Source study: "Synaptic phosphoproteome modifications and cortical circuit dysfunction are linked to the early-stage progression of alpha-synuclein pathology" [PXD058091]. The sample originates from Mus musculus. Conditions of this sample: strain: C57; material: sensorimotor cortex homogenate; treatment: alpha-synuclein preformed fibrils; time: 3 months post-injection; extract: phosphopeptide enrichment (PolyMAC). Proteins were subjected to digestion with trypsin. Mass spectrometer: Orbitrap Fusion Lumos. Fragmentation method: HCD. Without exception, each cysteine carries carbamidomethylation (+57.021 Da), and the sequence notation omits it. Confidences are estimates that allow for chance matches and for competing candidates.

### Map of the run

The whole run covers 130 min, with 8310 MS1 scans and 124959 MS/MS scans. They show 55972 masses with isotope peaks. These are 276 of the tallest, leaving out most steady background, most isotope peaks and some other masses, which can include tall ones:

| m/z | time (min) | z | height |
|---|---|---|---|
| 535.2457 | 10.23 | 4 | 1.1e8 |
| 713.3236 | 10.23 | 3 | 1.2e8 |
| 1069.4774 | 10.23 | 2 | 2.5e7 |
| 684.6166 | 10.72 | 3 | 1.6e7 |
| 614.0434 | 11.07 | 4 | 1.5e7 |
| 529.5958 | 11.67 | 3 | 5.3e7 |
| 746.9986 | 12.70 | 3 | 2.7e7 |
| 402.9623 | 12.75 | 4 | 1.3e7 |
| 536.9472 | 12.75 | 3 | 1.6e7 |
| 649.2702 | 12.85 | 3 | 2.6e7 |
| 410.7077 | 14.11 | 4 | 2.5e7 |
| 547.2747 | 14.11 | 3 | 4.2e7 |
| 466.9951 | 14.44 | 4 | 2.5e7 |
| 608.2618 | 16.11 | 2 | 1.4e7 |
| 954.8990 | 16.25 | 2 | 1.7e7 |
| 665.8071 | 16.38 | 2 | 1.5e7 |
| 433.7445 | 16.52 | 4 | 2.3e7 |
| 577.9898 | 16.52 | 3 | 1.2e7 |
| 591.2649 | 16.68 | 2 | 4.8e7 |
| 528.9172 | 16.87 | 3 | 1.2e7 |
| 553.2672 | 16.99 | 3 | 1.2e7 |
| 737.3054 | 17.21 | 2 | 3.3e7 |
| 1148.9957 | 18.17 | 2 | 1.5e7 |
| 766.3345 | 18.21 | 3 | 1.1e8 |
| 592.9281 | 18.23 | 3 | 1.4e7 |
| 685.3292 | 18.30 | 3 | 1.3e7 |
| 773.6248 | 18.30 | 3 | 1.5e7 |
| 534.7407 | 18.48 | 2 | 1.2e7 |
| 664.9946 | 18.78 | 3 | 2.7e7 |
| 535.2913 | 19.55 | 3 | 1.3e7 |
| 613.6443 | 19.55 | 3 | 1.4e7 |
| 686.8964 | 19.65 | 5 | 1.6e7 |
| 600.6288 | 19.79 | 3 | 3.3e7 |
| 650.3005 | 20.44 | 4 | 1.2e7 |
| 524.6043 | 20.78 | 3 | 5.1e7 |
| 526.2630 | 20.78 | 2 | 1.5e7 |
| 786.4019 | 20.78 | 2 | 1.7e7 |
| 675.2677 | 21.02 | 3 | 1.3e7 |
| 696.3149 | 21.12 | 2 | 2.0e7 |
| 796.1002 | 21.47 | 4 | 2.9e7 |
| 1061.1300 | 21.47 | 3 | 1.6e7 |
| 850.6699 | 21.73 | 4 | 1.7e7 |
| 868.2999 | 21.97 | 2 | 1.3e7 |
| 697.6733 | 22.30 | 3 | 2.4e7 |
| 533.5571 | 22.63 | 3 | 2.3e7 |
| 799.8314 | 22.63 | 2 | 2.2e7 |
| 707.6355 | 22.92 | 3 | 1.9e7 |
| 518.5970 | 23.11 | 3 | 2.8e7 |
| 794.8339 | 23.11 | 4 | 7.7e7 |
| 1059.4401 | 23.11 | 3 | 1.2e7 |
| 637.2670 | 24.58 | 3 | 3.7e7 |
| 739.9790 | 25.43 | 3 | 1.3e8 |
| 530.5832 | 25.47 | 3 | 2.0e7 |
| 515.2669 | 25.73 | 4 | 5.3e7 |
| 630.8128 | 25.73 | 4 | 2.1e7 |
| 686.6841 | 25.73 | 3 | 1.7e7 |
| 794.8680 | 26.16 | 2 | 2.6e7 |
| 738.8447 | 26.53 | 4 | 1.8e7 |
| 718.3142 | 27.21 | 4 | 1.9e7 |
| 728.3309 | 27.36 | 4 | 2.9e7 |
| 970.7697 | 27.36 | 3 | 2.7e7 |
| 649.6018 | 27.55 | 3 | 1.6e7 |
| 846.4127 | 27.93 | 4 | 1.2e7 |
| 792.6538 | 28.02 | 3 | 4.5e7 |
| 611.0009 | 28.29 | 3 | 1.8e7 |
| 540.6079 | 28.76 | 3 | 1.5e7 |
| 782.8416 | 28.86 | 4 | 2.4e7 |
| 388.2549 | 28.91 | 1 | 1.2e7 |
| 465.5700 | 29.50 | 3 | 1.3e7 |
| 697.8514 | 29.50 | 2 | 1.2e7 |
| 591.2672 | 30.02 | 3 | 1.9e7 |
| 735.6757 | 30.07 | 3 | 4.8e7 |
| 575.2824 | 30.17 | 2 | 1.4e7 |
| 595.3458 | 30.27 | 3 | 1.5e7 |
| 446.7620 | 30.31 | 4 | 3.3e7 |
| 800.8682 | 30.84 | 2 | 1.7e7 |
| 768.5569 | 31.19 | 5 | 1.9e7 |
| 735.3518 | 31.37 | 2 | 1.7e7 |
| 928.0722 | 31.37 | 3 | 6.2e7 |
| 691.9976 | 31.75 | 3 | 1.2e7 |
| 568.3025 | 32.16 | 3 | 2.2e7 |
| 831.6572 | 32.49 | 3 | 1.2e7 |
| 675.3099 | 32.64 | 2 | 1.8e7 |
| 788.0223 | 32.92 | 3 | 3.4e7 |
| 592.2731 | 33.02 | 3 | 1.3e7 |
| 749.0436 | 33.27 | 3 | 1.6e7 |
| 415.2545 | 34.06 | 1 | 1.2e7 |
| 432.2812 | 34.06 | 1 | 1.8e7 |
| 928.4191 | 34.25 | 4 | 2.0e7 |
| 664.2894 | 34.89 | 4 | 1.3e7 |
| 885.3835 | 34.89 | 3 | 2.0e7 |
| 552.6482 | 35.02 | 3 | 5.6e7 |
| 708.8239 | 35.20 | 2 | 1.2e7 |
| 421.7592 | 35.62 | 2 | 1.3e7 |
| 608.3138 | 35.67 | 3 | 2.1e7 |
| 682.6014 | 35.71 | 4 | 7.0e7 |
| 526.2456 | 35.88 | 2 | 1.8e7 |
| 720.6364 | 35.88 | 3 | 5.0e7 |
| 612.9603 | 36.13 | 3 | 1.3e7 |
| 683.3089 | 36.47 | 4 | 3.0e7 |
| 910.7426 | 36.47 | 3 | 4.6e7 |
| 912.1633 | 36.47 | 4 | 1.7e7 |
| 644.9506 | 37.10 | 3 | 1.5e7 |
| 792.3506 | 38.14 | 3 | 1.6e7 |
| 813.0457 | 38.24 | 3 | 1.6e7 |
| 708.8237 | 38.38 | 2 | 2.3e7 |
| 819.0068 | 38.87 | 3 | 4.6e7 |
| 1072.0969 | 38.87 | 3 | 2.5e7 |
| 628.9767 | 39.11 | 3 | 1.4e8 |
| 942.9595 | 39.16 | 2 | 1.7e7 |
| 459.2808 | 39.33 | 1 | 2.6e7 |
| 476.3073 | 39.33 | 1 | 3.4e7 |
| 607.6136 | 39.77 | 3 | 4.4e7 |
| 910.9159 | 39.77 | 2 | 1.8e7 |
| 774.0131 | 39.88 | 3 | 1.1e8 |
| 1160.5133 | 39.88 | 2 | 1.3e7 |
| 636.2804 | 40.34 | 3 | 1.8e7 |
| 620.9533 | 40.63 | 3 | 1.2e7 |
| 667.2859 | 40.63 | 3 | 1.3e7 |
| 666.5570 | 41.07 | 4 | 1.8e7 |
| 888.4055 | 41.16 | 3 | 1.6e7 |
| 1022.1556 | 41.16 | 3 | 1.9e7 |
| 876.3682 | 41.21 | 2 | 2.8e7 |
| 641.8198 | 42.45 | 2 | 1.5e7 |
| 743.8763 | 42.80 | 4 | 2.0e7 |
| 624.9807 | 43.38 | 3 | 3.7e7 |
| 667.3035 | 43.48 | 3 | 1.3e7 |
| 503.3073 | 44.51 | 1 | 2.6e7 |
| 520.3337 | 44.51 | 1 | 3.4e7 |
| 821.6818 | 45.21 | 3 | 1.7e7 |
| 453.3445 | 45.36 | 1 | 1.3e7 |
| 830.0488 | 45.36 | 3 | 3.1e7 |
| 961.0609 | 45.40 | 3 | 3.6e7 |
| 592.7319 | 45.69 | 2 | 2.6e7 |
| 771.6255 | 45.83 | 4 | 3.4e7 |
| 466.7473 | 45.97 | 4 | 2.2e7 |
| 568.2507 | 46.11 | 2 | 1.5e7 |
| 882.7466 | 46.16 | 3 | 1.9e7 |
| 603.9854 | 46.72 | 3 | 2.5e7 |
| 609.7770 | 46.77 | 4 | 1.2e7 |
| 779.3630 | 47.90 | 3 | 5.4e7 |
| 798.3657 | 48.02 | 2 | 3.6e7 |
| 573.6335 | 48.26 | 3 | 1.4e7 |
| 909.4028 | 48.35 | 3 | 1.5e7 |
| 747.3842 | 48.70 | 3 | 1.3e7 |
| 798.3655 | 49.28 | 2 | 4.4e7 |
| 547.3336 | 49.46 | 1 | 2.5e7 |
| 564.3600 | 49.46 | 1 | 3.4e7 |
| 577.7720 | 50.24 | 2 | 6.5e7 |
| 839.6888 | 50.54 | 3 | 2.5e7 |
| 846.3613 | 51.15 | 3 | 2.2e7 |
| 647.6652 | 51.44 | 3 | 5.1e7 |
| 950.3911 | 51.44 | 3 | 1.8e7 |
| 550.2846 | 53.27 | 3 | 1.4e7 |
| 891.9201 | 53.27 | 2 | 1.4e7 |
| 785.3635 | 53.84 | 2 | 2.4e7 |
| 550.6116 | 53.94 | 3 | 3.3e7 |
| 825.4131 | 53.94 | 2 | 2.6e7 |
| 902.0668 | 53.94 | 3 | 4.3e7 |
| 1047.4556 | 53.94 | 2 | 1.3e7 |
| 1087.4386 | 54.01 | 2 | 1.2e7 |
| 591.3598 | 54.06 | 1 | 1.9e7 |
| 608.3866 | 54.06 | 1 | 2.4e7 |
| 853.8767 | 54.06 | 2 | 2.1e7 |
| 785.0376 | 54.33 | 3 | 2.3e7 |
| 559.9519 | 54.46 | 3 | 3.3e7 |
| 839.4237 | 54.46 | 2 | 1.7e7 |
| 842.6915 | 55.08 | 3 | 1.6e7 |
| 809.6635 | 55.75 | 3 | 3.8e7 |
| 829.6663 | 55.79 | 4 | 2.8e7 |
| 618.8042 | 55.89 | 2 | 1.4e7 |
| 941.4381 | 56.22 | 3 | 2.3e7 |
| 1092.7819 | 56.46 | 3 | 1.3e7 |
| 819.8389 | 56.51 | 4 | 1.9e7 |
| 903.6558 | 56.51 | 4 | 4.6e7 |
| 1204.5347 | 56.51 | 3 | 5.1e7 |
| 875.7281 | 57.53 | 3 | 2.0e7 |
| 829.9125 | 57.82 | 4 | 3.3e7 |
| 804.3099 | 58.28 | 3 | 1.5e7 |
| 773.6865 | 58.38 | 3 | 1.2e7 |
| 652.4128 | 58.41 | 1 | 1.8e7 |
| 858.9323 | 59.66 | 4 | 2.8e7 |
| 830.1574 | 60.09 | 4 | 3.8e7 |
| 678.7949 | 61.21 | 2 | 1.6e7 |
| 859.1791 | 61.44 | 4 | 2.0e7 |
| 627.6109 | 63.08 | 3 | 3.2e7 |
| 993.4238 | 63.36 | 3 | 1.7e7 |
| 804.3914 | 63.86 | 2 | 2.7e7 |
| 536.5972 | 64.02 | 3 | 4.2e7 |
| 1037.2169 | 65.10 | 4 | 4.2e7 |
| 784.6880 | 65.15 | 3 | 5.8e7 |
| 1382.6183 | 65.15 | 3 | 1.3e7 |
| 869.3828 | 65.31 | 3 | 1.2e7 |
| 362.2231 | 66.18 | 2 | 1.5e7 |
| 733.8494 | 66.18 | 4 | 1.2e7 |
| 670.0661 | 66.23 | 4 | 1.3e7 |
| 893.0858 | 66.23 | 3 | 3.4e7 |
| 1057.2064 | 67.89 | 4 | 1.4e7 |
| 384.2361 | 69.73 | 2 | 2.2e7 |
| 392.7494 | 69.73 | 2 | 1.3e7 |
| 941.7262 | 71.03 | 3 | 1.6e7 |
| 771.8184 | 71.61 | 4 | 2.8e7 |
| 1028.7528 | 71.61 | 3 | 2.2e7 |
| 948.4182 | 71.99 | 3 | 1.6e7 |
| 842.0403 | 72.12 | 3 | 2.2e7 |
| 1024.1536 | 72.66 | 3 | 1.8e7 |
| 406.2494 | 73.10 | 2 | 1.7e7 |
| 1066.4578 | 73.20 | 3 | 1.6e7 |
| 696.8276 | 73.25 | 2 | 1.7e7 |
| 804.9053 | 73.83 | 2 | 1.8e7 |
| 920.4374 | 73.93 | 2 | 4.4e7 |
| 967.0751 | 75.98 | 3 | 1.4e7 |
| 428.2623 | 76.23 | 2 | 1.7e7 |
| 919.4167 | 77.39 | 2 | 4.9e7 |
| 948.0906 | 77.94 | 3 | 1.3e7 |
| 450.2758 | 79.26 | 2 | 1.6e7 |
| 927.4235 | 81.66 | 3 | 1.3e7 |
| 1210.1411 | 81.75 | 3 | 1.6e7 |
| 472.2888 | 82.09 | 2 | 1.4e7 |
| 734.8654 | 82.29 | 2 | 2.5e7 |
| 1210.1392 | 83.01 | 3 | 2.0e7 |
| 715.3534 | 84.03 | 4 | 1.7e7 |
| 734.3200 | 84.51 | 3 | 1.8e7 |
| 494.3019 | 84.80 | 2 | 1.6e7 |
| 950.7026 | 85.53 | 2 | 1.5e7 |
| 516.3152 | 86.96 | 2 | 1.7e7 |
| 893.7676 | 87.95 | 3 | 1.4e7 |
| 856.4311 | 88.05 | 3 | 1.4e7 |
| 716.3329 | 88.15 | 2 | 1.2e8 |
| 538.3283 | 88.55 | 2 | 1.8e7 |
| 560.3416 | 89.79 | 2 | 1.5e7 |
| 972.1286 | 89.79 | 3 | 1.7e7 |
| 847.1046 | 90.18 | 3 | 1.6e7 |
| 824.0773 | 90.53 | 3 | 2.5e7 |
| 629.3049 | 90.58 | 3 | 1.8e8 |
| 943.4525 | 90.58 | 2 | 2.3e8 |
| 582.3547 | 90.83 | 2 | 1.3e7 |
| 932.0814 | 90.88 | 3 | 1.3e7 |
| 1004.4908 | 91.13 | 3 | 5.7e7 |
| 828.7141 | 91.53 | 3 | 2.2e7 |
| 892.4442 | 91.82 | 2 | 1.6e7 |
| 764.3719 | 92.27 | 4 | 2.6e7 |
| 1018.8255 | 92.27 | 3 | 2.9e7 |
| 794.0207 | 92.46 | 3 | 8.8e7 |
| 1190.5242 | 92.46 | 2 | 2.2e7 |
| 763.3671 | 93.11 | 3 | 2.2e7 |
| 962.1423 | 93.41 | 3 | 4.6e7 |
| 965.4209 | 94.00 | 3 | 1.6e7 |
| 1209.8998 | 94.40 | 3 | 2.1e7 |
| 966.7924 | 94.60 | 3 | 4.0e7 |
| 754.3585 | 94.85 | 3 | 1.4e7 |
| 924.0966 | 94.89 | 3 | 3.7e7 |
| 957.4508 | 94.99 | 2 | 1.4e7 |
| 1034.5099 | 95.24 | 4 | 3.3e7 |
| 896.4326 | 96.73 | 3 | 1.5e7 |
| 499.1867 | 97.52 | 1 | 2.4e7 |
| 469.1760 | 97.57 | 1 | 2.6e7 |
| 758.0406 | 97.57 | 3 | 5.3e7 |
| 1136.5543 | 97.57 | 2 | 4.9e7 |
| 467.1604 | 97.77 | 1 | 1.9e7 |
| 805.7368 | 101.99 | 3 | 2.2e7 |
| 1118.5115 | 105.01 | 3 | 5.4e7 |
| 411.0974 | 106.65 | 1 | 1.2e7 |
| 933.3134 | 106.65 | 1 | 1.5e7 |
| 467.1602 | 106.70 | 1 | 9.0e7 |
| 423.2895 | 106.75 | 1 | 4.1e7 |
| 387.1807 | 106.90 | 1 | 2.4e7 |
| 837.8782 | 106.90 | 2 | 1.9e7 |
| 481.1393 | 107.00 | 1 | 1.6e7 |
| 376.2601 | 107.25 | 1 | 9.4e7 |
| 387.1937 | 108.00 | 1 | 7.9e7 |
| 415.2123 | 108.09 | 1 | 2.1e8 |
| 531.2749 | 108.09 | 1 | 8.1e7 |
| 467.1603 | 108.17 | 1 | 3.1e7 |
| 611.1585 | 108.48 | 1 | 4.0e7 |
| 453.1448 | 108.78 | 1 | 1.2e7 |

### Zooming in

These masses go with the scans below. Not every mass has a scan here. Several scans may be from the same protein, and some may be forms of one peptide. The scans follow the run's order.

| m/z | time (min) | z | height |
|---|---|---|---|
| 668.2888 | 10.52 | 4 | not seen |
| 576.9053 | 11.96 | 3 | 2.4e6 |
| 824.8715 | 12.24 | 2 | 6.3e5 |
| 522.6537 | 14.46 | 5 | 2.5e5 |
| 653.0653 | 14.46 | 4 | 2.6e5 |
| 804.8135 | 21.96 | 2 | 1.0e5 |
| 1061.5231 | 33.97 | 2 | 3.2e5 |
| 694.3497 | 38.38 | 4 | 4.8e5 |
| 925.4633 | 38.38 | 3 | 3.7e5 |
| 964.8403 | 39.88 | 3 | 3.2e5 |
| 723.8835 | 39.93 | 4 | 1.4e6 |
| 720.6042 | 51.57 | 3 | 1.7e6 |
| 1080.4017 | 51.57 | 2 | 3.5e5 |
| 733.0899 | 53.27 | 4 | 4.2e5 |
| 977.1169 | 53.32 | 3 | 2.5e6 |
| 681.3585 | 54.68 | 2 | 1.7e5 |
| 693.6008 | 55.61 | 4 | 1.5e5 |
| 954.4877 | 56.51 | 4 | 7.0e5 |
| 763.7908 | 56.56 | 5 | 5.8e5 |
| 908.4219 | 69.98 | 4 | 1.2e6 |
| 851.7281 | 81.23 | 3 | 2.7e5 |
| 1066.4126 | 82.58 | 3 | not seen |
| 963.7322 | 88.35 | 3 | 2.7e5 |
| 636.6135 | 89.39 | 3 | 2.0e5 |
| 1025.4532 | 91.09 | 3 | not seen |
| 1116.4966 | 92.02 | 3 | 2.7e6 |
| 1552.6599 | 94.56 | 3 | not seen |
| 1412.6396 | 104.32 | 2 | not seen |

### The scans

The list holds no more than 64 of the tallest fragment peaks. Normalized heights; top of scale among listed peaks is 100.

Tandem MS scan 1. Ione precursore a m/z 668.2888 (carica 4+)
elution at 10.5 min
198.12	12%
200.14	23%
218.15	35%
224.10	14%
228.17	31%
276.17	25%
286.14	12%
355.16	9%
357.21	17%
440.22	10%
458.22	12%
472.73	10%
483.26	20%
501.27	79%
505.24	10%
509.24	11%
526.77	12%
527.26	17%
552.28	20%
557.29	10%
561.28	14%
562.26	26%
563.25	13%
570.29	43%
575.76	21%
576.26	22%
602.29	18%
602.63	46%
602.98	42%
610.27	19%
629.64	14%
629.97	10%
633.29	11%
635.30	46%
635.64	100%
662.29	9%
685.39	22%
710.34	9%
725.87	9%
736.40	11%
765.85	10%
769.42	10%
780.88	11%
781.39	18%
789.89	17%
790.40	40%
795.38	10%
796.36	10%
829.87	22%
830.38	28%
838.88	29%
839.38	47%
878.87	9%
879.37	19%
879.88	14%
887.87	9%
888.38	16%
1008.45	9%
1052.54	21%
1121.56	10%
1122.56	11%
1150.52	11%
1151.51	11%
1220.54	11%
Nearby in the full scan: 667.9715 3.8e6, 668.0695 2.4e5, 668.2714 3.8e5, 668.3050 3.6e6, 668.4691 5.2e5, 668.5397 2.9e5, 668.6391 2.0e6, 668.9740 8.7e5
Rank 1: AVEEQGDDQDS(ph)EKSKPAGSDGERR - low; alternatively AVEEQGDDQDSEKS(ph)KPAGSDGERR - very low
Positional isomers that this scan does not fully resolve.
From: Heterogeneous nuclear ribonucleoprotein U-like protein 2 (Hnrnpul2, Q00PI9), if the peptide is right
Peak assignments, taking the likeliest candidate: y9^2 at 472.73; y8-17 at 830.38; y19-98^2 at 1008.45

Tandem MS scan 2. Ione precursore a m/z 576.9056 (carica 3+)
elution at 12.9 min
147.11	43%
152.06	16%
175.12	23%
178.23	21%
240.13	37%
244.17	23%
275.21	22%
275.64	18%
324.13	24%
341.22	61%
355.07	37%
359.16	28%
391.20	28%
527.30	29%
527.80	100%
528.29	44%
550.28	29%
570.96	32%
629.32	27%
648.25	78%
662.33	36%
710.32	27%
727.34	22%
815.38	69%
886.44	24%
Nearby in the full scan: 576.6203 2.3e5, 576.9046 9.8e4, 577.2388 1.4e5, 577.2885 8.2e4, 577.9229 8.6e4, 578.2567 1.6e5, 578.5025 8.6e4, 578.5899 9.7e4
Rank 1: SRS(ph)PGT(ph)PAGEGSGSPPK - low; alternatively S(ph)RS(ph)PGTPAGEGSGSPPK - very low; alternatively S(ph)RSPGT(ph)PAGEGSGSPPK - very low
Positional isomers that this scan does not fully resolve.
From: Alpha-adducin (Add1, Q9QYC0)
Peak assignments, taking the likeliest candidate: y1 at 147.11; y2 at 244.17; y3 at 341.22; y7 at 629.32; b6-98 at 648.25; y9 at 815.38; y10 at 886.44

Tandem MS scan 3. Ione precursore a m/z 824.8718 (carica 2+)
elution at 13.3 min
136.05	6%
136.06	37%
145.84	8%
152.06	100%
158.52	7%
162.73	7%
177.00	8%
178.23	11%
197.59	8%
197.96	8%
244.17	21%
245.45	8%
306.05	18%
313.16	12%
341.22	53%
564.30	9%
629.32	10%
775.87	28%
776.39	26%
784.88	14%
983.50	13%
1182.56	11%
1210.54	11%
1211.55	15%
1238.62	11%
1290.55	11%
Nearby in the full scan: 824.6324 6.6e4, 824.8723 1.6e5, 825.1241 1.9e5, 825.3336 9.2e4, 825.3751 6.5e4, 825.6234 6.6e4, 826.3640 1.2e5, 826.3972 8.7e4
Rank 1: SRS(ph)PGTPAGEGSGSPPK - medium; alternatively S(ph)RSPGTPAGEGSGSPPK - very low
Positional isomers that this scan does not fully resolve.
From: Alpha-adducin (Add1, Q9QYC0)
Peak assignments, taking the likeliest candidate: y2 at 244.17; b3-98 at 313.16; y3 at 341.22; y7 at 629.32; precursor-98^2 at 775.87; y11 at 983.50; b14-98 at 1210.54; y14 at 1238.62

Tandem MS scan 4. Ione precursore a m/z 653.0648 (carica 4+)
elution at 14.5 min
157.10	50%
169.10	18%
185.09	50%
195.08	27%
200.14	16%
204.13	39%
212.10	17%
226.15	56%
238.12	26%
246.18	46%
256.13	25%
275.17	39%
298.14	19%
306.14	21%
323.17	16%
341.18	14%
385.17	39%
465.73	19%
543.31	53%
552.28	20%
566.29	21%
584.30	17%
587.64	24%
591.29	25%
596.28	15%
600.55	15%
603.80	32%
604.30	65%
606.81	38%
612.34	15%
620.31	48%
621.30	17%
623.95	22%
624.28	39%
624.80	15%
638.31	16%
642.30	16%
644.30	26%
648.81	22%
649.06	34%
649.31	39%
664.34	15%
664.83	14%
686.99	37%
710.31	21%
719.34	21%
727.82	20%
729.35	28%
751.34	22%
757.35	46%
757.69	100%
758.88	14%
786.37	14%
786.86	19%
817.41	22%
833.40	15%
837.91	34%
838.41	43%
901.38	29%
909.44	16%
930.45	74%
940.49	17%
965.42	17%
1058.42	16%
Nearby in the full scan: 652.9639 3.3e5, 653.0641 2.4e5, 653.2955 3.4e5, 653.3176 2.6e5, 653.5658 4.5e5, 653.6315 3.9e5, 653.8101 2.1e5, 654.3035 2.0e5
Rank 1: NPKPDKKDDDEN(deam)GPKPNSDLEAGK - fairly high
From: Sodium channel protein type 1 subunit alpha (Scn1a, A2APX8)
Peak assignments: b2-17 at 195.08; y2 at 204.13; b2 at 212.10; y3 at 275.17; b3-17 at 323.17; int. KPD at 341.18; y9^2 at 465.73; b5 at 552.28; int. PDKKD at 584.30; y12^2 at 606.81; precursor-17^4 at 648.81; precursor-17^4 13C at 649.06; precursor-17^4 13C2 at 649.31; y13^2 at 664.34; y7 at 719.34; b13^2 at 727.82; y21^3 at 757.35; y21^3 13C at 757.69; y15^2 at 786.37; y8 at 833.40; y17^2 at 901.38; y9 at 930.45; y18^2 at 965.42

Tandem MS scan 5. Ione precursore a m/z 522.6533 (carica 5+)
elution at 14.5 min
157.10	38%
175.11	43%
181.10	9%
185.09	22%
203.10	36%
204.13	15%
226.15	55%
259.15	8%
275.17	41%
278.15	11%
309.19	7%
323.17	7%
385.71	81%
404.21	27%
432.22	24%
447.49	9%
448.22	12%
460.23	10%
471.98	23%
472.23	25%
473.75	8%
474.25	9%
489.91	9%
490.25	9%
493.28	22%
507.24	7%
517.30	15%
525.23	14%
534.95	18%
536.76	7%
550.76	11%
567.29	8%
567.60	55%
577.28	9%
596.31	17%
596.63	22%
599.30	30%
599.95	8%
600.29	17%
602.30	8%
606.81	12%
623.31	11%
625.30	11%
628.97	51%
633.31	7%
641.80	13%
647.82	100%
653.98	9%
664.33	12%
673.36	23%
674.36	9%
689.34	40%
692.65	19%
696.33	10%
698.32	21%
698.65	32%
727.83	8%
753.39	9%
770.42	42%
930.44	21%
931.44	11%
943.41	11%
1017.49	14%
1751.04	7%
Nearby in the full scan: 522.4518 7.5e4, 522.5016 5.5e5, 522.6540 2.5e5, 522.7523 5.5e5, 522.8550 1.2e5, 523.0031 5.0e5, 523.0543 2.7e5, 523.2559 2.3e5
The same neutral mass as scan 4, at another charge and at about the same time. The peaks in common include scan 4's y2, y3, y9, y12^2 and y13^2.
Rank 1: NPKPDKKDDDEN(deam)GPKPNSDLEAGK - fairly high
From: Sodium channel protein type 1 subunit alpha (Scn1a, A2APX8)
Peak assignments: y2 at 204.13; y5^2 at 259.15; y3 at 275.17; b3-17 at 323.17; y4 at 404.21; y5 at 517.30; b10^2 at 577.28; y12^2 at 606.81; b11^2 at 641.80; y13^2 at 664.33; b19^3 at 698.32; b19^3 13C at 698.65; y9 at 930.44

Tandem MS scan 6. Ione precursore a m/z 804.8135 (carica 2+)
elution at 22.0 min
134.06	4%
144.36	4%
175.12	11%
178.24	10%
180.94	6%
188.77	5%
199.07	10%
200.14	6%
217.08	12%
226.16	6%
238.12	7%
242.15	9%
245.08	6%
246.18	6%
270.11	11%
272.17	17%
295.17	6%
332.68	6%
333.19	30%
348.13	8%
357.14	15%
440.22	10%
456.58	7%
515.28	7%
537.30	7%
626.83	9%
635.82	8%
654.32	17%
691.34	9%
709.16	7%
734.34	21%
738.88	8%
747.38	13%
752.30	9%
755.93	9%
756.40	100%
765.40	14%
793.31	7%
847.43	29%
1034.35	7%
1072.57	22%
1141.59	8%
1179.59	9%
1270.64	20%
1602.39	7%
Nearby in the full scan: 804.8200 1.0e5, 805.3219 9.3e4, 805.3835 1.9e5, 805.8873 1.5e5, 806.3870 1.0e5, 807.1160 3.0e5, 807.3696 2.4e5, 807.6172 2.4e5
Rank 1: DTASLSTT(ph)PSES(ph)PR - very low; alternatively DTASLST(ph)TPSES(ph)PR - very low; alternatively DTASLS(ph)TTPSES(ph)PR - very low; alternatively DTAS(ph)LSTTPSES(ph)PR - very low
Positional isomers that this scan does not fully resolve.
From: Gephyrin (Gphn, Q8BUV3), if the peptide is right
Peak assignments, taking the likeliest candidate: y1 at 175.12; b2-18 at 199.07; b2 at 217.08; b3-18 at 270.11; y2 at 272.17; b4-18 at 357.14; y6-98 at 654.32; y6 at 752.30; y8 at 1034.35

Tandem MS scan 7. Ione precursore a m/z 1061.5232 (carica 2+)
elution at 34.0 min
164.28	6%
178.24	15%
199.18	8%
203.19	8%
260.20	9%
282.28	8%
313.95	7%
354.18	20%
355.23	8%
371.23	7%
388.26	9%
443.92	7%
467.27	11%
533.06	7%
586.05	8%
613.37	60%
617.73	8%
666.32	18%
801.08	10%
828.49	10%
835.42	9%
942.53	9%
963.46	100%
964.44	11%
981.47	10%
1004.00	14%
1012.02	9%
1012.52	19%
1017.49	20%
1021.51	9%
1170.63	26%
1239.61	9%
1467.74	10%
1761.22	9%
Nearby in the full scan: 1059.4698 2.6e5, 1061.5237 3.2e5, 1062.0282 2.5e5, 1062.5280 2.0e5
Rank 1: LLQTTNNS(ph)PMNSKPQQIK - medium
From: GTP-binding protein 1 (Gtpbp1, O08582), if the peptide is right
Peak assignments: a2 at 199.18; y2 at 260.20; int. PQQ at 354.18; b3 at 355.23; y3-17 at 371.23; y3 at 388.26; y5 at 613.37; y7 at 828.49; y15-98^2 at 835.42; y8 at 942.53; precursor-98^2 at 1012.52; y10 at 1170.63; y13-98 at 1467.74

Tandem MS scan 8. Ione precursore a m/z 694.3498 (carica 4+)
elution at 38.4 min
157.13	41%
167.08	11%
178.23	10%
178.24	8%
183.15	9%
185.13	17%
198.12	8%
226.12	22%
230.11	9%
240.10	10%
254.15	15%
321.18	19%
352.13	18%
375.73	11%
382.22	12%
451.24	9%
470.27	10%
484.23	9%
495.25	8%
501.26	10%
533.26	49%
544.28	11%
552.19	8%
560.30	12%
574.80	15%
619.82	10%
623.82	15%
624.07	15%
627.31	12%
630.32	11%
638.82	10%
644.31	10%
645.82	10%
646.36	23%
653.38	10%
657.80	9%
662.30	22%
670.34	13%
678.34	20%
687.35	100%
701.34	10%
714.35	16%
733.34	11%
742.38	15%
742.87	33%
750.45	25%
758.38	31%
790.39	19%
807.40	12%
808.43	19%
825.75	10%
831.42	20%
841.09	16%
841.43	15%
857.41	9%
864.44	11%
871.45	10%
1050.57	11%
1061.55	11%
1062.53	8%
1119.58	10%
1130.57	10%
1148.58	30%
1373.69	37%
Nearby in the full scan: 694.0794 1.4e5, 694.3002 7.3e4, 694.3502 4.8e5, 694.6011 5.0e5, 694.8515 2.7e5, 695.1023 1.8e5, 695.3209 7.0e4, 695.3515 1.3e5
Rank 1: ALS(ph)PQRPLTTQQPQSGTLKEPDSSK - fairly high
From: Synapsin-2 (Syn2, Q64332)
Peak assignments: a2 at 157.13; b2 at 185.13; int. PQ-28 at 198.12; int. PQ at 226.12; int. TQ at 230.11; b3-98 at 254.15; y3 at 321.18; b3 at 352.13; int. PQR at 382.22; y14^3 at 501.26; y5 at 533.26; y11^2 at 574.80; y12-17^2 at 630.32; y12^2 at 638.82; y6 at 662.30; y13-18^2 at 678.34; y13^2 at 687.35; b12^2 at 701.34; b6 at 733.34; y14-18^2 at 742.38; y14-17^2 at 742.87; y7 at 790.39; y22^3 at 808.43; y10 at 1061.55; y11-18 at 1130.57; y11 at 1148.58; y13 at 1373.69

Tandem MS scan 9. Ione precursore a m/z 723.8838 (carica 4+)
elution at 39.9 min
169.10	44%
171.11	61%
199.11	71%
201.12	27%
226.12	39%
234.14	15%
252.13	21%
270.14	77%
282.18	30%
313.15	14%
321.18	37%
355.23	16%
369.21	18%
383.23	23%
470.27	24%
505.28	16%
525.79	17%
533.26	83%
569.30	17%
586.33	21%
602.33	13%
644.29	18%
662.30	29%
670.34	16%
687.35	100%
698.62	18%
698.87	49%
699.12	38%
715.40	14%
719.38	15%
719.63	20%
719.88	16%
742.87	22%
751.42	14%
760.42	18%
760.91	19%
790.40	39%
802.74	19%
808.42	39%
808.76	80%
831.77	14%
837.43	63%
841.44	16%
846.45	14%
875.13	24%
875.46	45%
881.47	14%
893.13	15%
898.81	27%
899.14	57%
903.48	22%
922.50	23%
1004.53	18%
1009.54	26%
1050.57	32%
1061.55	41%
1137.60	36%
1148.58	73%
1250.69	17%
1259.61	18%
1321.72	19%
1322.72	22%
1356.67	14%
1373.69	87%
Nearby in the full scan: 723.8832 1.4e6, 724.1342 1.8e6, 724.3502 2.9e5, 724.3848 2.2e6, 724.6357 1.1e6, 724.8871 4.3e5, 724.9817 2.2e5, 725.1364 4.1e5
Relative to scan 8, the neutral mass is about 118.14 Da heavier. Shared peaks include that scan's y5, y6, y7, y10, y11, y13, y13^2 and y22^3. Shifted by that mass, divided by the ion's charge: scan 8's b3 to 470.27 (b5 here), b12^2 to 760.42 (b14^2 here).
Rank 1: TPALSPQRPLTTQQPQSGTLKEPDSSK - high
From: Synapsin-2 (Syn2, Q64332)
Peak assignments: int. PA at 169.10; a2 at 171.11; b2 at 199.11; int. LS at 201.12; int. PQ at 226.12; y2 at 234.14; b3-18 at 252.13; b3 at 270.14; int. PAL at 282.18; int. SPQ at 313.15; y3 at 321.18; a4 at 355.23; int. PALS at 369.21; b4 at 383.23; b5 at 470.27; y5 at 533.26; y6-18 at 644.29; y6 at 662.30; y13^2 at 687.35; y26^4 at 698.62; y26^4 13C at 698.87; y26^4 13C2 at 699.12; precursor-18^4 at 719.38; precursor-17^4 at 719.63; precursor-17^4 13C at 719.88; y14-17^2 at 742.87; b14-18^2 at 751.42; b14^2 at 760.42; y7 at 790.40; y22^3 at 808.42; y22^3 13C at 808.76; y23^3 at 837.43; y24^3 at 875.13; y24^3 13C at 875.46; y25^3 at 898.81; y25^3 13C at 899.14; y8 at 903.48; y9 at 1004.53; y10 at 1061.55; y11 at 1148.58; y12-17 at 1259.61; y13-17 at 1356.67; y13 at 1373.69

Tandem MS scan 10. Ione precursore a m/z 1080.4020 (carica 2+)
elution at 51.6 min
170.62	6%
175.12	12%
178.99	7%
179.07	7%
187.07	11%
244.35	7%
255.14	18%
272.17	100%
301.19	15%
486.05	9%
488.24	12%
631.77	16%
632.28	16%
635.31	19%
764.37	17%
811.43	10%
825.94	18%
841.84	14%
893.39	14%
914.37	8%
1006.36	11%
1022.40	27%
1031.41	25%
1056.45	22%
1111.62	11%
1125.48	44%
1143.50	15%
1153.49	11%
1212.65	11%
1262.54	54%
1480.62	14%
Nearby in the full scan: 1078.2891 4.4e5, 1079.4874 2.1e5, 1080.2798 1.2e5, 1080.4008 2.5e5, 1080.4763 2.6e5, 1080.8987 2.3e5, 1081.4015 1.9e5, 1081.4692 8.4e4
Rank 1: ESYSDSMHS(ph)YEEFSEPR - high
From: Protein unc-13 homolog A (Unc13a, Q4KUS2)
Peak assignments: y1 at 175.12; y2-17 at 255.14; y2 at 272.17; y4 at 488.24; y10-98^2 at 631.77; y10-98^2 13C at 632.28; y5 at 635.31; y14-98^2 at 841.84; y7 at 893.39; b9-98 at 1006.36; precursor-98^2 at 1031.41; y8 at 1056.45; y9-98 at 1125.48; y10-98 at 1262.54; y12-98 at 1480.62

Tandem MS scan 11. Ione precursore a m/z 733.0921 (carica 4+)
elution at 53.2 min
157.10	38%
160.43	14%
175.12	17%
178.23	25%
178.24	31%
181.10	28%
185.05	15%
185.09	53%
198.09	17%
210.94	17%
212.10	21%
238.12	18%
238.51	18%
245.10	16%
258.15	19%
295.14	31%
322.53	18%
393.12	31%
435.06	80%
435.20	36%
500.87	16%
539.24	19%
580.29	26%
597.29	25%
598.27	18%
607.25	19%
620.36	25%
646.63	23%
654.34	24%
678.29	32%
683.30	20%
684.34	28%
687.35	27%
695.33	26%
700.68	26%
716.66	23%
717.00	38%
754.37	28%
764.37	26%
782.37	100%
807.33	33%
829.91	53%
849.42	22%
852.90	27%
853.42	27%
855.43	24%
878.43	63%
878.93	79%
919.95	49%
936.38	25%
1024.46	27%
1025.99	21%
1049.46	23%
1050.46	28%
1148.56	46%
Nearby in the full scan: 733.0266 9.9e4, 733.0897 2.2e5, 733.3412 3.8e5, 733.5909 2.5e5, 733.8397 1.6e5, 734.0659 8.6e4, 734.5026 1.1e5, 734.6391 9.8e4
Rank 1: SPPDQSAVPNT(ph)PPSTPVKLEEAGDGCAK - fairly high
From: a variant or close relative of Alpha-adducin (Add1, Q9QYC0)
Peak assignments: a2 at 157.10; b2 at 185.09; int. SAV at 258.15; int. PNT(ph) at 393.12; y4 at 435.20; y6 at 607.25; y7 at 678.29; b7 at 683.30; y13^2 at 687.35; y20^3 at 716.66; y20^3 13C at 717.00; a8 at 754.37; b8-18 at 764.37; b8 at 782.37; y8 at 807.33; y16^2 at 829.91; y17^2 at 878.43; y17^2 13C at 878.93; y18-98^2 at 919.95; y9 at 936.38; y10 at 1049.46; y10 13C at 1050.46

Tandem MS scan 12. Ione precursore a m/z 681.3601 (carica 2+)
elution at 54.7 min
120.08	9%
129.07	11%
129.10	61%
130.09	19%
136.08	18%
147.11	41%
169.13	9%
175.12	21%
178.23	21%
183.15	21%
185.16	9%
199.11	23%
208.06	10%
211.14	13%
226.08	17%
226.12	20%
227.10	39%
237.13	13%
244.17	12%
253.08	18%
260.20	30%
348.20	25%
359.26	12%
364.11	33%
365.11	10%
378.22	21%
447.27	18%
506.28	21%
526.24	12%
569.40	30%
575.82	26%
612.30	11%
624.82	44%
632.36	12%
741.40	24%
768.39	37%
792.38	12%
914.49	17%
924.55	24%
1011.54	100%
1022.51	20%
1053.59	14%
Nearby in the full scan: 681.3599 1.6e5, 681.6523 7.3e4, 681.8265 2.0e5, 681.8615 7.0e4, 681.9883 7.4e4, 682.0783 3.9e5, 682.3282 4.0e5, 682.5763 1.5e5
Rank 1: LPEASQS(ph)PLVLK - low; alternatively LPEAS(ph)QSPLVLK - very low
Positional isomers that this scan does not fully resolve.
From: Metastasis-associated protein MTA1 (Mta1, Q8K4B0)
Peak assignments, taking the likeliest candidate: y1-18 at 129.10; y1-17 at 130.09; y1 at 147.11; a2 at 183.15; b2 at 211.14; y2 at 260.20; y3 at 359.26; y5 at 569.40; y11-98^2 at 575.82; y11^2 at 624.82; precursor-98^2 at 632.36; b8-98 at 792.38; y9-98 at 924.55; y9 at 1022.51; y10-98 at 1053.59

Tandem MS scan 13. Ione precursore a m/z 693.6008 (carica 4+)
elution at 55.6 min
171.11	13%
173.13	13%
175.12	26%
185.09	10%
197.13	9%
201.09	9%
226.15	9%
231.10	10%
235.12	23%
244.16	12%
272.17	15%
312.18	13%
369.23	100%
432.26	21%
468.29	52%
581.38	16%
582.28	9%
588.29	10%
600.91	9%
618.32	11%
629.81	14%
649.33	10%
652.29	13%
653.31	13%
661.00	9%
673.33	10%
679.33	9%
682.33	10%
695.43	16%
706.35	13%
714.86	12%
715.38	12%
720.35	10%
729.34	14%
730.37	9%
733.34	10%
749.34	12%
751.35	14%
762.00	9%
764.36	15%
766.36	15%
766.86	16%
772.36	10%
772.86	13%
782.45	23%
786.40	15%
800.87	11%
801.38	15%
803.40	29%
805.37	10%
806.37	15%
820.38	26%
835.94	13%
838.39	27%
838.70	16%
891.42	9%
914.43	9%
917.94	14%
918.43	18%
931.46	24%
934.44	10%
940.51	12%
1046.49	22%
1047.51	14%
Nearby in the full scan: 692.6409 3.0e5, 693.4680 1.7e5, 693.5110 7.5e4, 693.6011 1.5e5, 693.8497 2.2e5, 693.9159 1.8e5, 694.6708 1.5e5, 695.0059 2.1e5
Rank 1: AVSS(ph)PPTSPRPGSAATISSSASNIVPPR - low; alternatively AVSSPPTS(ph)PRPGSAATISSSASNIVPPR - very low; alternatively AVS(ph)SPPTSPRPGSAATISSSASNIVPPR - very low; alternatively AVSSPPTSPRPGS(ph)AATISSSASNIVPPR - very low
Positional isomers that this scan does not fully resolve.
From: Signal recognition particle subunit SRP72 (Srp72, F8VQC1), if the peptide is right
Peak assignments, taking the likeliest candidate: b2 at 171.11; y1 at 175.12; y2 at 272.17; y3 at 369.23; y4 at 468.29; y5 at 581.38; y6 at 695.43; b16^2 at 772.86; y7 at 782.45; y9 at 940.51

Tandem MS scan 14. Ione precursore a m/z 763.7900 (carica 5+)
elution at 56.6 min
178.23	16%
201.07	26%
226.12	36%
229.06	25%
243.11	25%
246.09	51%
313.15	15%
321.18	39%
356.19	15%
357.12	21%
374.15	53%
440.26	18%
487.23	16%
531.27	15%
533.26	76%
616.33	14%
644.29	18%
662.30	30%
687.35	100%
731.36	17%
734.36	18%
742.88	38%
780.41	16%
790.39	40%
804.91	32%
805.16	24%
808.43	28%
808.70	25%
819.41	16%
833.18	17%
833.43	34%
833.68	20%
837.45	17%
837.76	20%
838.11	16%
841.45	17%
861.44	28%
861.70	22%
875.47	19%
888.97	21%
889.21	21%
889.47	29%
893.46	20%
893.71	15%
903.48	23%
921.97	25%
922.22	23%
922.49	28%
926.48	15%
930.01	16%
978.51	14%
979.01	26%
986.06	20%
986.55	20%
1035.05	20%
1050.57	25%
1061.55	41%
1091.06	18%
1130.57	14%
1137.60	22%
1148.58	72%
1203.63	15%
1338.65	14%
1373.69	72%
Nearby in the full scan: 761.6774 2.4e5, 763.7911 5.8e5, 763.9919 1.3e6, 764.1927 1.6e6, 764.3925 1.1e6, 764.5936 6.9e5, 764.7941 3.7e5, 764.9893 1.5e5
Against scan 8, this peptide measures about 1040.54 Da heavier. The peaks in common include scan 8's y5, y6, y7, y10, y11, y13, y13^2 and y22^3.
Rank 1: MNQLLS(ph)RTPALSPQRPLTTQQPQSGTLKEPDSSK - fairly high
From: Synapsin-2 (Syn2, Q64332)
Peak assignments: int. PQ at 226.12; b2-17 at 229.06; int. NQ at 243.11; b2 at 246.09; int. SPQ at 313.15; y3 at 321.18; int. NQL at 356.19; b3-17 at 357.12; b3 at 374.15; b4 at 487.23; y10^2 at 531.27; y5 at 533.26; y6-18 at 644.29; y6 at 662.30; y13^2 at 687.35; y7 at 790.39; y22^3 at 808.43; y8 at 903.48; y10 at 1061.55; y20-17^2 at 1091.06; y11-18 at 1130.57; y11 at 1148.58; y13 at 1373.69

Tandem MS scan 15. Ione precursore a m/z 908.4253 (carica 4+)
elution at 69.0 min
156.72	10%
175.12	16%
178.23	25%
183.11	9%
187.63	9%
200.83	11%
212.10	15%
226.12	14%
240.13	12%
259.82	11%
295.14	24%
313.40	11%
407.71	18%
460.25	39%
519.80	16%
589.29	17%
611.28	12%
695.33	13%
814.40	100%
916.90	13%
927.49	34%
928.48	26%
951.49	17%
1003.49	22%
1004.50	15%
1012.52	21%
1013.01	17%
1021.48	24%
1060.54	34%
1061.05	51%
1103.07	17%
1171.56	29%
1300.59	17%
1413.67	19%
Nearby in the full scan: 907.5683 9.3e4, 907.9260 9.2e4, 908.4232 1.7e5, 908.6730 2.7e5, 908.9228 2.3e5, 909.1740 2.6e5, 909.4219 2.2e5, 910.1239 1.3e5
Rank 1: EKS(ph)PPDQSAVPNT(ph)PPSTPVKLEEDLPQEPTSR - low; alternatively EKSPPDQS(ph)AVPNT(ph)PPSTPVKLEEDLPQEPTSR - very low; alternatively EKS(ph)PPDQSAVPNTPPST(ph)PVKLEEDLPQEPTSR - very low; alternatively EKS(ph)PPDQS(ph)AVPNTPPSTPVKLEEDLPQEPTSR - very low
Positional isomers that this scan does not fully resolve.
From: Alpha-adducin (Add1, Q9QYC0), if the peptide is right
Peak assignments, taking the likeliest candidate: y1 at 175.12; int. PN at 212.10; int. PQ at 226.12; b2-18 at 240.13; y7^2 at 407.71; y4 at 460.25; y5 at 589.29; y7 at 814.40; y8 at 927.49; b10-98 at 1021.48; y19^2 at 1060.54; y19^2 13C at 1061.05; y10 at 1171.56; y11 at 1300.59; y12 at 1413.67

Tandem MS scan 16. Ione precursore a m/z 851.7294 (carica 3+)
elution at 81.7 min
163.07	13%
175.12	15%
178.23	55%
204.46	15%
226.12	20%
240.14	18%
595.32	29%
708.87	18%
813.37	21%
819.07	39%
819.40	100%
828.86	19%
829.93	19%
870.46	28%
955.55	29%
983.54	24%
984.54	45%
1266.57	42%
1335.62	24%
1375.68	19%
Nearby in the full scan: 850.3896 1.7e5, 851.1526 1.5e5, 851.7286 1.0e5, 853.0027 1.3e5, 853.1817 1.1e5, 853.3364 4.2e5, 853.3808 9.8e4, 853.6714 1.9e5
Rank 1: no reliable match

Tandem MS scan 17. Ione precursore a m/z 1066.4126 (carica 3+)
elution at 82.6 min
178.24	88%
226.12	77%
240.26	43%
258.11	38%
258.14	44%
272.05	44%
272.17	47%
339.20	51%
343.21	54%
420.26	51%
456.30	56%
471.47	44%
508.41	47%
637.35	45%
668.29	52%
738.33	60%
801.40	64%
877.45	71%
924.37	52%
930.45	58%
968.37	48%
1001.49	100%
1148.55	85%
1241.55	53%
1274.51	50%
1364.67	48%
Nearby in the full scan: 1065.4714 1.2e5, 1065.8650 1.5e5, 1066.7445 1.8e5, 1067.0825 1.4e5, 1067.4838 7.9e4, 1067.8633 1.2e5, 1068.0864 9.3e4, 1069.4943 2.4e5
Rank 1: not identified

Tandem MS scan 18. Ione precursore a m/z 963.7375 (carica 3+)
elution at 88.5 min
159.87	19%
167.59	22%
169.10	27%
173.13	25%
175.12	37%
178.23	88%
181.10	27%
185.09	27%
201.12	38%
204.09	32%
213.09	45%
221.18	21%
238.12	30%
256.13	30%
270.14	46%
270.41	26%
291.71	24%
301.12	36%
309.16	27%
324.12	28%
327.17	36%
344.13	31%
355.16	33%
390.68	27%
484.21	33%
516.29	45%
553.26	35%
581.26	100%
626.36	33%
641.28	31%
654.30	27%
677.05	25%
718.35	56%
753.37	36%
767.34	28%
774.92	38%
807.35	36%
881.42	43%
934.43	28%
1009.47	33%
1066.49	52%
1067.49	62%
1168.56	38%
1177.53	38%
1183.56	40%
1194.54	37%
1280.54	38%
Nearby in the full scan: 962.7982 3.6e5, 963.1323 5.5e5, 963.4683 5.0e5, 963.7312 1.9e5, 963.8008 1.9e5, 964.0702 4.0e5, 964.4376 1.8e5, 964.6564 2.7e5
Rank 1: (ac)-SS(ph)TLS(ph)PTDFDSLEIQGQYSDINNR - very low; alternatively (ac)-SST(ph)LS(ph)PTDFDSLEIQGQYSDINNR - very low; alternatively (ac)-SSTLS(ph)PTDFDS(ph)LEIQGQYSDINNR - very low; alternatively (ac)-S(ph)STLS(ph)PTDFDSLEIQGQYSDINNR - very low
Positional isomers that this scan does not fully resolve.
From: Spectrin beta chain (Sptbn2, Q68FG2), if the peptide is right
Peak assignments, taking the likeliest candidate: y1 at 175.12; y4 at 516.29; y6 at 718.35; y7 at 881.42; y8 at 1009.47; y9 at 1066.49; y9 13C at 1067.49; y10-17 at 1177.53; y10 at 1194.54

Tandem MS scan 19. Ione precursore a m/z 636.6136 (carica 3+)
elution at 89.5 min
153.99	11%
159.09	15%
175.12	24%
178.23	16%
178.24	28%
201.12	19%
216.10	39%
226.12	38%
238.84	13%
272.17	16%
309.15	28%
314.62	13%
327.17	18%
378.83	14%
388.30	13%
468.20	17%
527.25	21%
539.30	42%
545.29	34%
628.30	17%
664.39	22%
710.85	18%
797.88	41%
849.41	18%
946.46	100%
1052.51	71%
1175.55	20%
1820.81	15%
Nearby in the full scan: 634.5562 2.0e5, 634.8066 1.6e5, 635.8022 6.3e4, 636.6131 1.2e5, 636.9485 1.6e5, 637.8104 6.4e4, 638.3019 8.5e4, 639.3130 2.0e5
Rank 1: SQSSWS(ph)LPSHWSPWR - medium; alternatively SQSS(ph)WSLPSHWSPWR - very low
Positional isomers that this scan does not fully resolve.
From: ubiquitinyl hydrolase 1 (Usp31, E9Q6Y8)
Peak assignments, taking the likeliest candidate: W immonium at 159.09; y1 at 175.12; b2 at 216.10; y4 at 545.29; y11-98^2 at 710.85; y13-98^2 at 797.88; y8 at 1052.51

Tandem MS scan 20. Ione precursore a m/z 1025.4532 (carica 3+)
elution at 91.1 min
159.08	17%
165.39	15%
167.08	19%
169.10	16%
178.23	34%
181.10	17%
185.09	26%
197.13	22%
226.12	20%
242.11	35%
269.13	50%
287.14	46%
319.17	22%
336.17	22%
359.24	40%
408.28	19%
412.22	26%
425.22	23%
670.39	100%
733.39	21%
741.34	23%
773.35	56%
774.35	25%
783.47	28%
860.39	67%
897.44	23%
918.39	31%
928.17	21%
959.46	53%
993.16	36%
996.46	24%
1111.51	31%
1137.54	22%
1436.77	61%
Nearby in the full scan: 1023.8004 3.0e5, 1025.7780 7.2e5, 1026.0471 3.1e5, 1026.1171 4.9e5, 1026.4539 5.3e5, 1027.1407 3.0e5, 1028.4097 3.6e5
Rank 1: IYIDS(ph)PTNTSISAASFS(ph)SLVSPQGGDGSR - very low; alternatively IYIDS(ph)PTNTSISAAS(ph)FSSLVSPQGGDGSR - very low; alternatively IYIDS(ph)PTNTSISAASFSS(ph)LVSPQGGDGSR - very low
Positional isomers that this scan does not fully resolve.
From: Sphingomyelin phosphodiesterase 3 (Smpd3, Q9JJY3), if the peptide is right
Peak assignments, taking the likeliest candidate: y3 at 319.17; y8 at 773.35; y9 at 860.39; y10 at 959.46

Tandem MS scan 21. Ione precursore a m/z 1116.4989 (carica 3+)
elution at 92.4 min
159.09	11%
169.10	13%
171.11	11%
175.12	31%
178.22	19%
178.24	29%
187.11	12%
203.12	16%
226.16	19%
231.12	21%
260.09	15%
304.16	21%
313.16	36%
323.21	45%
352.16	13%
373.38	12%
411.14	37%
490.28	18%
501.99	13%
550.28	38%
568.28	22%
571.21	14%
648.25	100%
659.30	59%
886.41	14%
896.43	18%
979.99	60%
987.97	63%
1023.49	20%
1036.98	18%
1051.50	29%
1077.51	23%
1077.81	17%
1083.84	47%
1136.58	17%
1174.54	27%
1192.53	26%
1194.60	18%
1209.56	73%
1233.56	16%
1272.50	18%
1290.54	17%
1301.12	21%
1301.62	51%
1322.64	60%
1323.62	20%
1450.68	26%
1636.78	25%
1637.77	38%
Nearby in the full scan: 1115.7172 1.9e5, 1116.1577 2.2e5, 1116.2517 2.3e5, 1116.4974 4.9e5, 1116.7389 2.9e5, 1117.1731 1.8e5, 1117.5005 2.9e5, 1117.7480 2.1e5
Rank 1: SRS(ph)PGT(ph)PAGEGSGSPPKWQIGEQEFEALMR isolated at M+1 - very low; alternatively SRS(ph)PGTPAGEGSGS(ph)PPKWQIGEQEFEALMR isolated at M+1 - very low; alternatively S(ph)RSPGT(ph)PAGEGSGSPPKWQIGEQEFEALMR isolated at M+1 - very low; alternatively SRS(ph)PGTPAGEGS(ph)GSPPKWQIGEQEFEALMR isolated at M+1 - very low
Positional isomers that this scan does not fully resolve.
From: Alpha-adducin (Add1, Q9QYC0), if the peptide is right
Peak assignments, taking the likeliest candidate: W immonium at 159.09; y1 at 175.12; b3-98 at 313.16; int. PPK at 323.21; b3 at 411.14; y4 at 490.28; b6-98 at 648.25; y16^2 at 979.99; y8 at 1023.49; y10-17 at 1192.53; y10 at 1209.56; y24^2 at 1301.12; y24^2 13C at 1301.62; y11 at 1322.64; y12 at 1450.68; y13 at 1636.78; y13 13C at 1637.77

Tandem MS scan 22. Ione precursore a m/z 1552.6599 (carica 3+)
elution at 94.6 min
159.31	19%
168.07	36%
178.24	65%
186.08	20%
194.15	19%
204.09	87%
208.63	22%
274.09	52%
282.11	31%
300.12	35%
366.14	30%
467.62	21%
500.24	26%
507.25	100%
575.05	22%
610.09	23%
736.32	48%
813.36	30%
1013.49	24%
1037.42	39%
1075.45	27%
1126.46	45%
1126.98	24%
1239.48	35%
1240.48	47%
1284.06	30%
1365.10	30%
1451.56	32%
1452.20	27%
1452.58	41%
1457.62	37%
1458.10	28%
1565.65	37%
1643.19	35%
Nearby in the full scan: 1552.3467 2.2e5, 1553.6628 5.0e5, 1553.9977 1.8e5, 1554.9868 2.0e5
Rank 1: (ac)-S(ph)STLSPTDFDSLEIQGQYSDINNRWDLPDSDWDNDSSSAR - very low; alternatively (ac)-SSTLS(ph)PTDFDSLEIQGQYSDINNRWDLPDSDWDNDSSSAR - very low
Positional isomers that this scan does not fully resolve.
From: Spectrin beta chain (Sptbn2, Q68FG2), if the peptide is right
Peak assignments, taking the likeliest candidate: b3-98 at 300.12; b5-98 at 500.24; y5 at 507.25; y7 at 736.32; b8-98 at 813.36; y9 at 1037.42; b10-98 at 1075.45; y11 at 1239.48; y11 13C at 1240.48; y13 at 1451.56

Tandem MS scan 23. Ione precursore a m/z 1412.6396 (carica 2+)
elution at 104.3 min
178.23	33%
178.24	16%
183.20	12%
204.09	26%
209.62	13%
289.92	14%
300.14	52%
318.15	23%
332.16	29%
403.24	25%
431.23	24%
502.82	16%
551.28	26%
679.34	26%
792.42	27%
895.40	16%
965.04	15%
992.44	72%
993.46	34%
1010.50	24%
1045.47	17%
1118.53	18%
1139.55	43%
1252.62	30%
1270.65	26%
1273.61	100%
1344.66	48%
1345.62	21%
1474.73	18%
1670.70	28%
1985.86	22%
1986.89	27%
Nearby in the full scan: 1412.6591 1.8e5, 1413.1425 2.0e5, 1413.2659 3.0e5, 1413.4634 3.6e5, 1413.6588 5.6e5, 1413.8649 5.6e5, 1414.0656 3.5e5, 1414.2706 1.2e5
Rank 1: VSMILQS(ph)PAFCEELESMIQEQFK - fairly high
From: Alpha-adducin (Add1, Q9QYC0)
Peak assignments: b3-18 at 300.14; b3 at 318.15; int. SMI at 332.16; a4 at 403.24; b4 at 431.23; y4 at 551.28; y5 at 679.34; y6 at 792.42; y16^2 at 993.46; y8 at 1010.50; y9 at 1139.55; y10 at 1252.62; b12-98 at 1345.62

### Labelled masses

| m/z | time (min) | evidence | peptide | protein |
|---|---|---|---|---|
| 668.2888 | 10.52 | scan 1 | AVEEQGDDQDS(ph)EKSKPAGSDGERR (only a guess) | Hnrnpul2, if the peptide is right |
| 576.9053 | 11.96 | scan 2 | SRS(ph)PGT(ph)PAGEGSGSPPK (site uncertain) | Add1 |
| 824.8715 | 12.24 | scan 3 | SRS(ph)PGTPAGEGSGSPPK (site uncertain) | Add1 |
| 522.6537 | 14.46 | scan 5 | NPKPDKKDDDEN(deam)GPKPNSDLEAGK | Scn1a |
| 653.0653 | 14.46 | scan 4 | NPKPDKKDDDEN(deam)GPKPNSDLEAGK | Scn1a |
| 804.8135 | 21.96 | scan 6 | DTASLSTT(ph)PSES(ph)PR (only a guess) | Gphn, if the peptide is right |
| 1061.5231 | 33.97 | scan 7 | LLQTTNNS(ph)PMNSKPQQIK (uncertain) | Gtpbp1, if the peptide is right |
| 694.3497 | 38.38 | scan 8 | ALS(ph)PQRPLTTQQPQSGTLKEPDSSK | Syn2 |
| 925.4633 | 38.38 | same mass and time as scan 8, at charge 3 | ALS(ph)PQRPLTTQQPQSGTLKEPDSSK | Syn2 |
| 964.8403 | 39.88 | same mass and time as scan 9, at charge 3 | TPALSPQRPLTTQQPQSGTLKEPDSSK | Syn2 |
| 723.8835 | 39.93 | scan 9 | TPALSPQRPLTTQQPQSGTLKEPDSSK | Syn2 |
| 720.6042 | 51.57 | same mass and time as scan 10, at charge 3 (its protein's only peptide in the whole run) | ESYSDSMHS(ph)YEEFSEPR | Unc13a (rests on one peptide) |
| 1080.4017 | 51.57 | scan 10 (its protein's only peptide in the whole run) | ESYSDSMHS(ph)YEEFSEPR | Unc13a (rests on one peptide) |
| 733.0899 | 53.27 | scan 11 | SPPDQSAVPNT(ph)PPSTPVKLEEAGDGCAK | a variant or close relative of Add1 |
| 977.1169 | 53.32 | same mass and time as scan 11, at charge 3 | SPPDQSAVPNT(ph)PPSTPVKLEEAGDGCAK | a variant or close relative of Add1 |
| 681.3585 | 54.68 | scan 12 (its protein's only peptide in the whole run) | LPEASQS(ph)PLVLK (site uncertain) | Mta1 (rests on one peptide) |
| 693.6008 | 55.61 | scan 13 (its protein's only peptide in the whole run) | AVSS(ph)PPTSPRPGSAATISSSASNIVPPR (only a guess) | Srp72, if the peptide is right (rests on one peptide) |
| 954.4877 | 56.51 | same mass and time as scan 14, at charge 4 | MNQLLS(ph)RTPALSPQRPLTTQQPQSGTLKEPDSSK | Syn2 |
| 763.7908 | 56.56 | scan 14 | MNQLLS(ph)RTPALSPQRPLTTQQPQSGTLKEPDSSK | Syn2 |
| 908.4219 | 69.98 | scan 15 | EKS(ph)PPDQSAVPNT(ph)PPSTPVKLEEDLPQEPTSR (uncertain) | Add1, if the peptide is right |
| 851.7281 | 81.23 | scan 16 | unlabelled | - |
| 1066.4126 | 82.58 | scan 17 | unlabelled | - |
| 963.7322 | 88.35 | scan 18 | (ac)-SS(ph)TLS(ph)PTDFDSLEIQGQYSDINNR (only a guess) | Sptbn2, if the peptide is right |
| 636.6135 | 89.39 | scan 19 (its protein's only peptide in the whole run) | SQSSWS(ph)LPSHWSPWR (site uncertain) | Usp31 (rests on one peptide) |
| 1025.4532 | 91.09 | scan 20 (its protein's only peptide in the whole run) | IYIDS(ph)PTNTSISAASFS(ph)SLVSPQGGDGSR (only a guess) | Smpd3, if the peptide is right (rests on one peptide) |
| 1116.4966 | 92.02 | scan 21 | SRS(ph)PGT(ph)PAGEGSGSPPKWQIGEQEFEALMR isolated at M+1 (only a guess) | Add1, if the peptide is right |
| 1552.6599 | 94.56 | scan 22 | (ac)-S(ph)STLSPTDFDSLEIQGQYSDINNRWDLPDSDWDNDSSSAR (only a guess) | Sptbn2, if the peptide is right |
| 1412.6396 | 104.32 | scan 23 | VSMILQS(ph)PAFCEELESMIQEQFK | Add1 |

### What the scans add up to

- Scans 2, 3, 11 and 23: 3 peptides of Alpha-adducin (Add1, Q9QYC0) or of its close relatives. Scans 15 and 21 may belong here too.
- Scans 8, 9 and 14: 3 peptides of Synapsin-2 (Syn2, Q64332). These scans cover residues 415-448 of its 586 residues.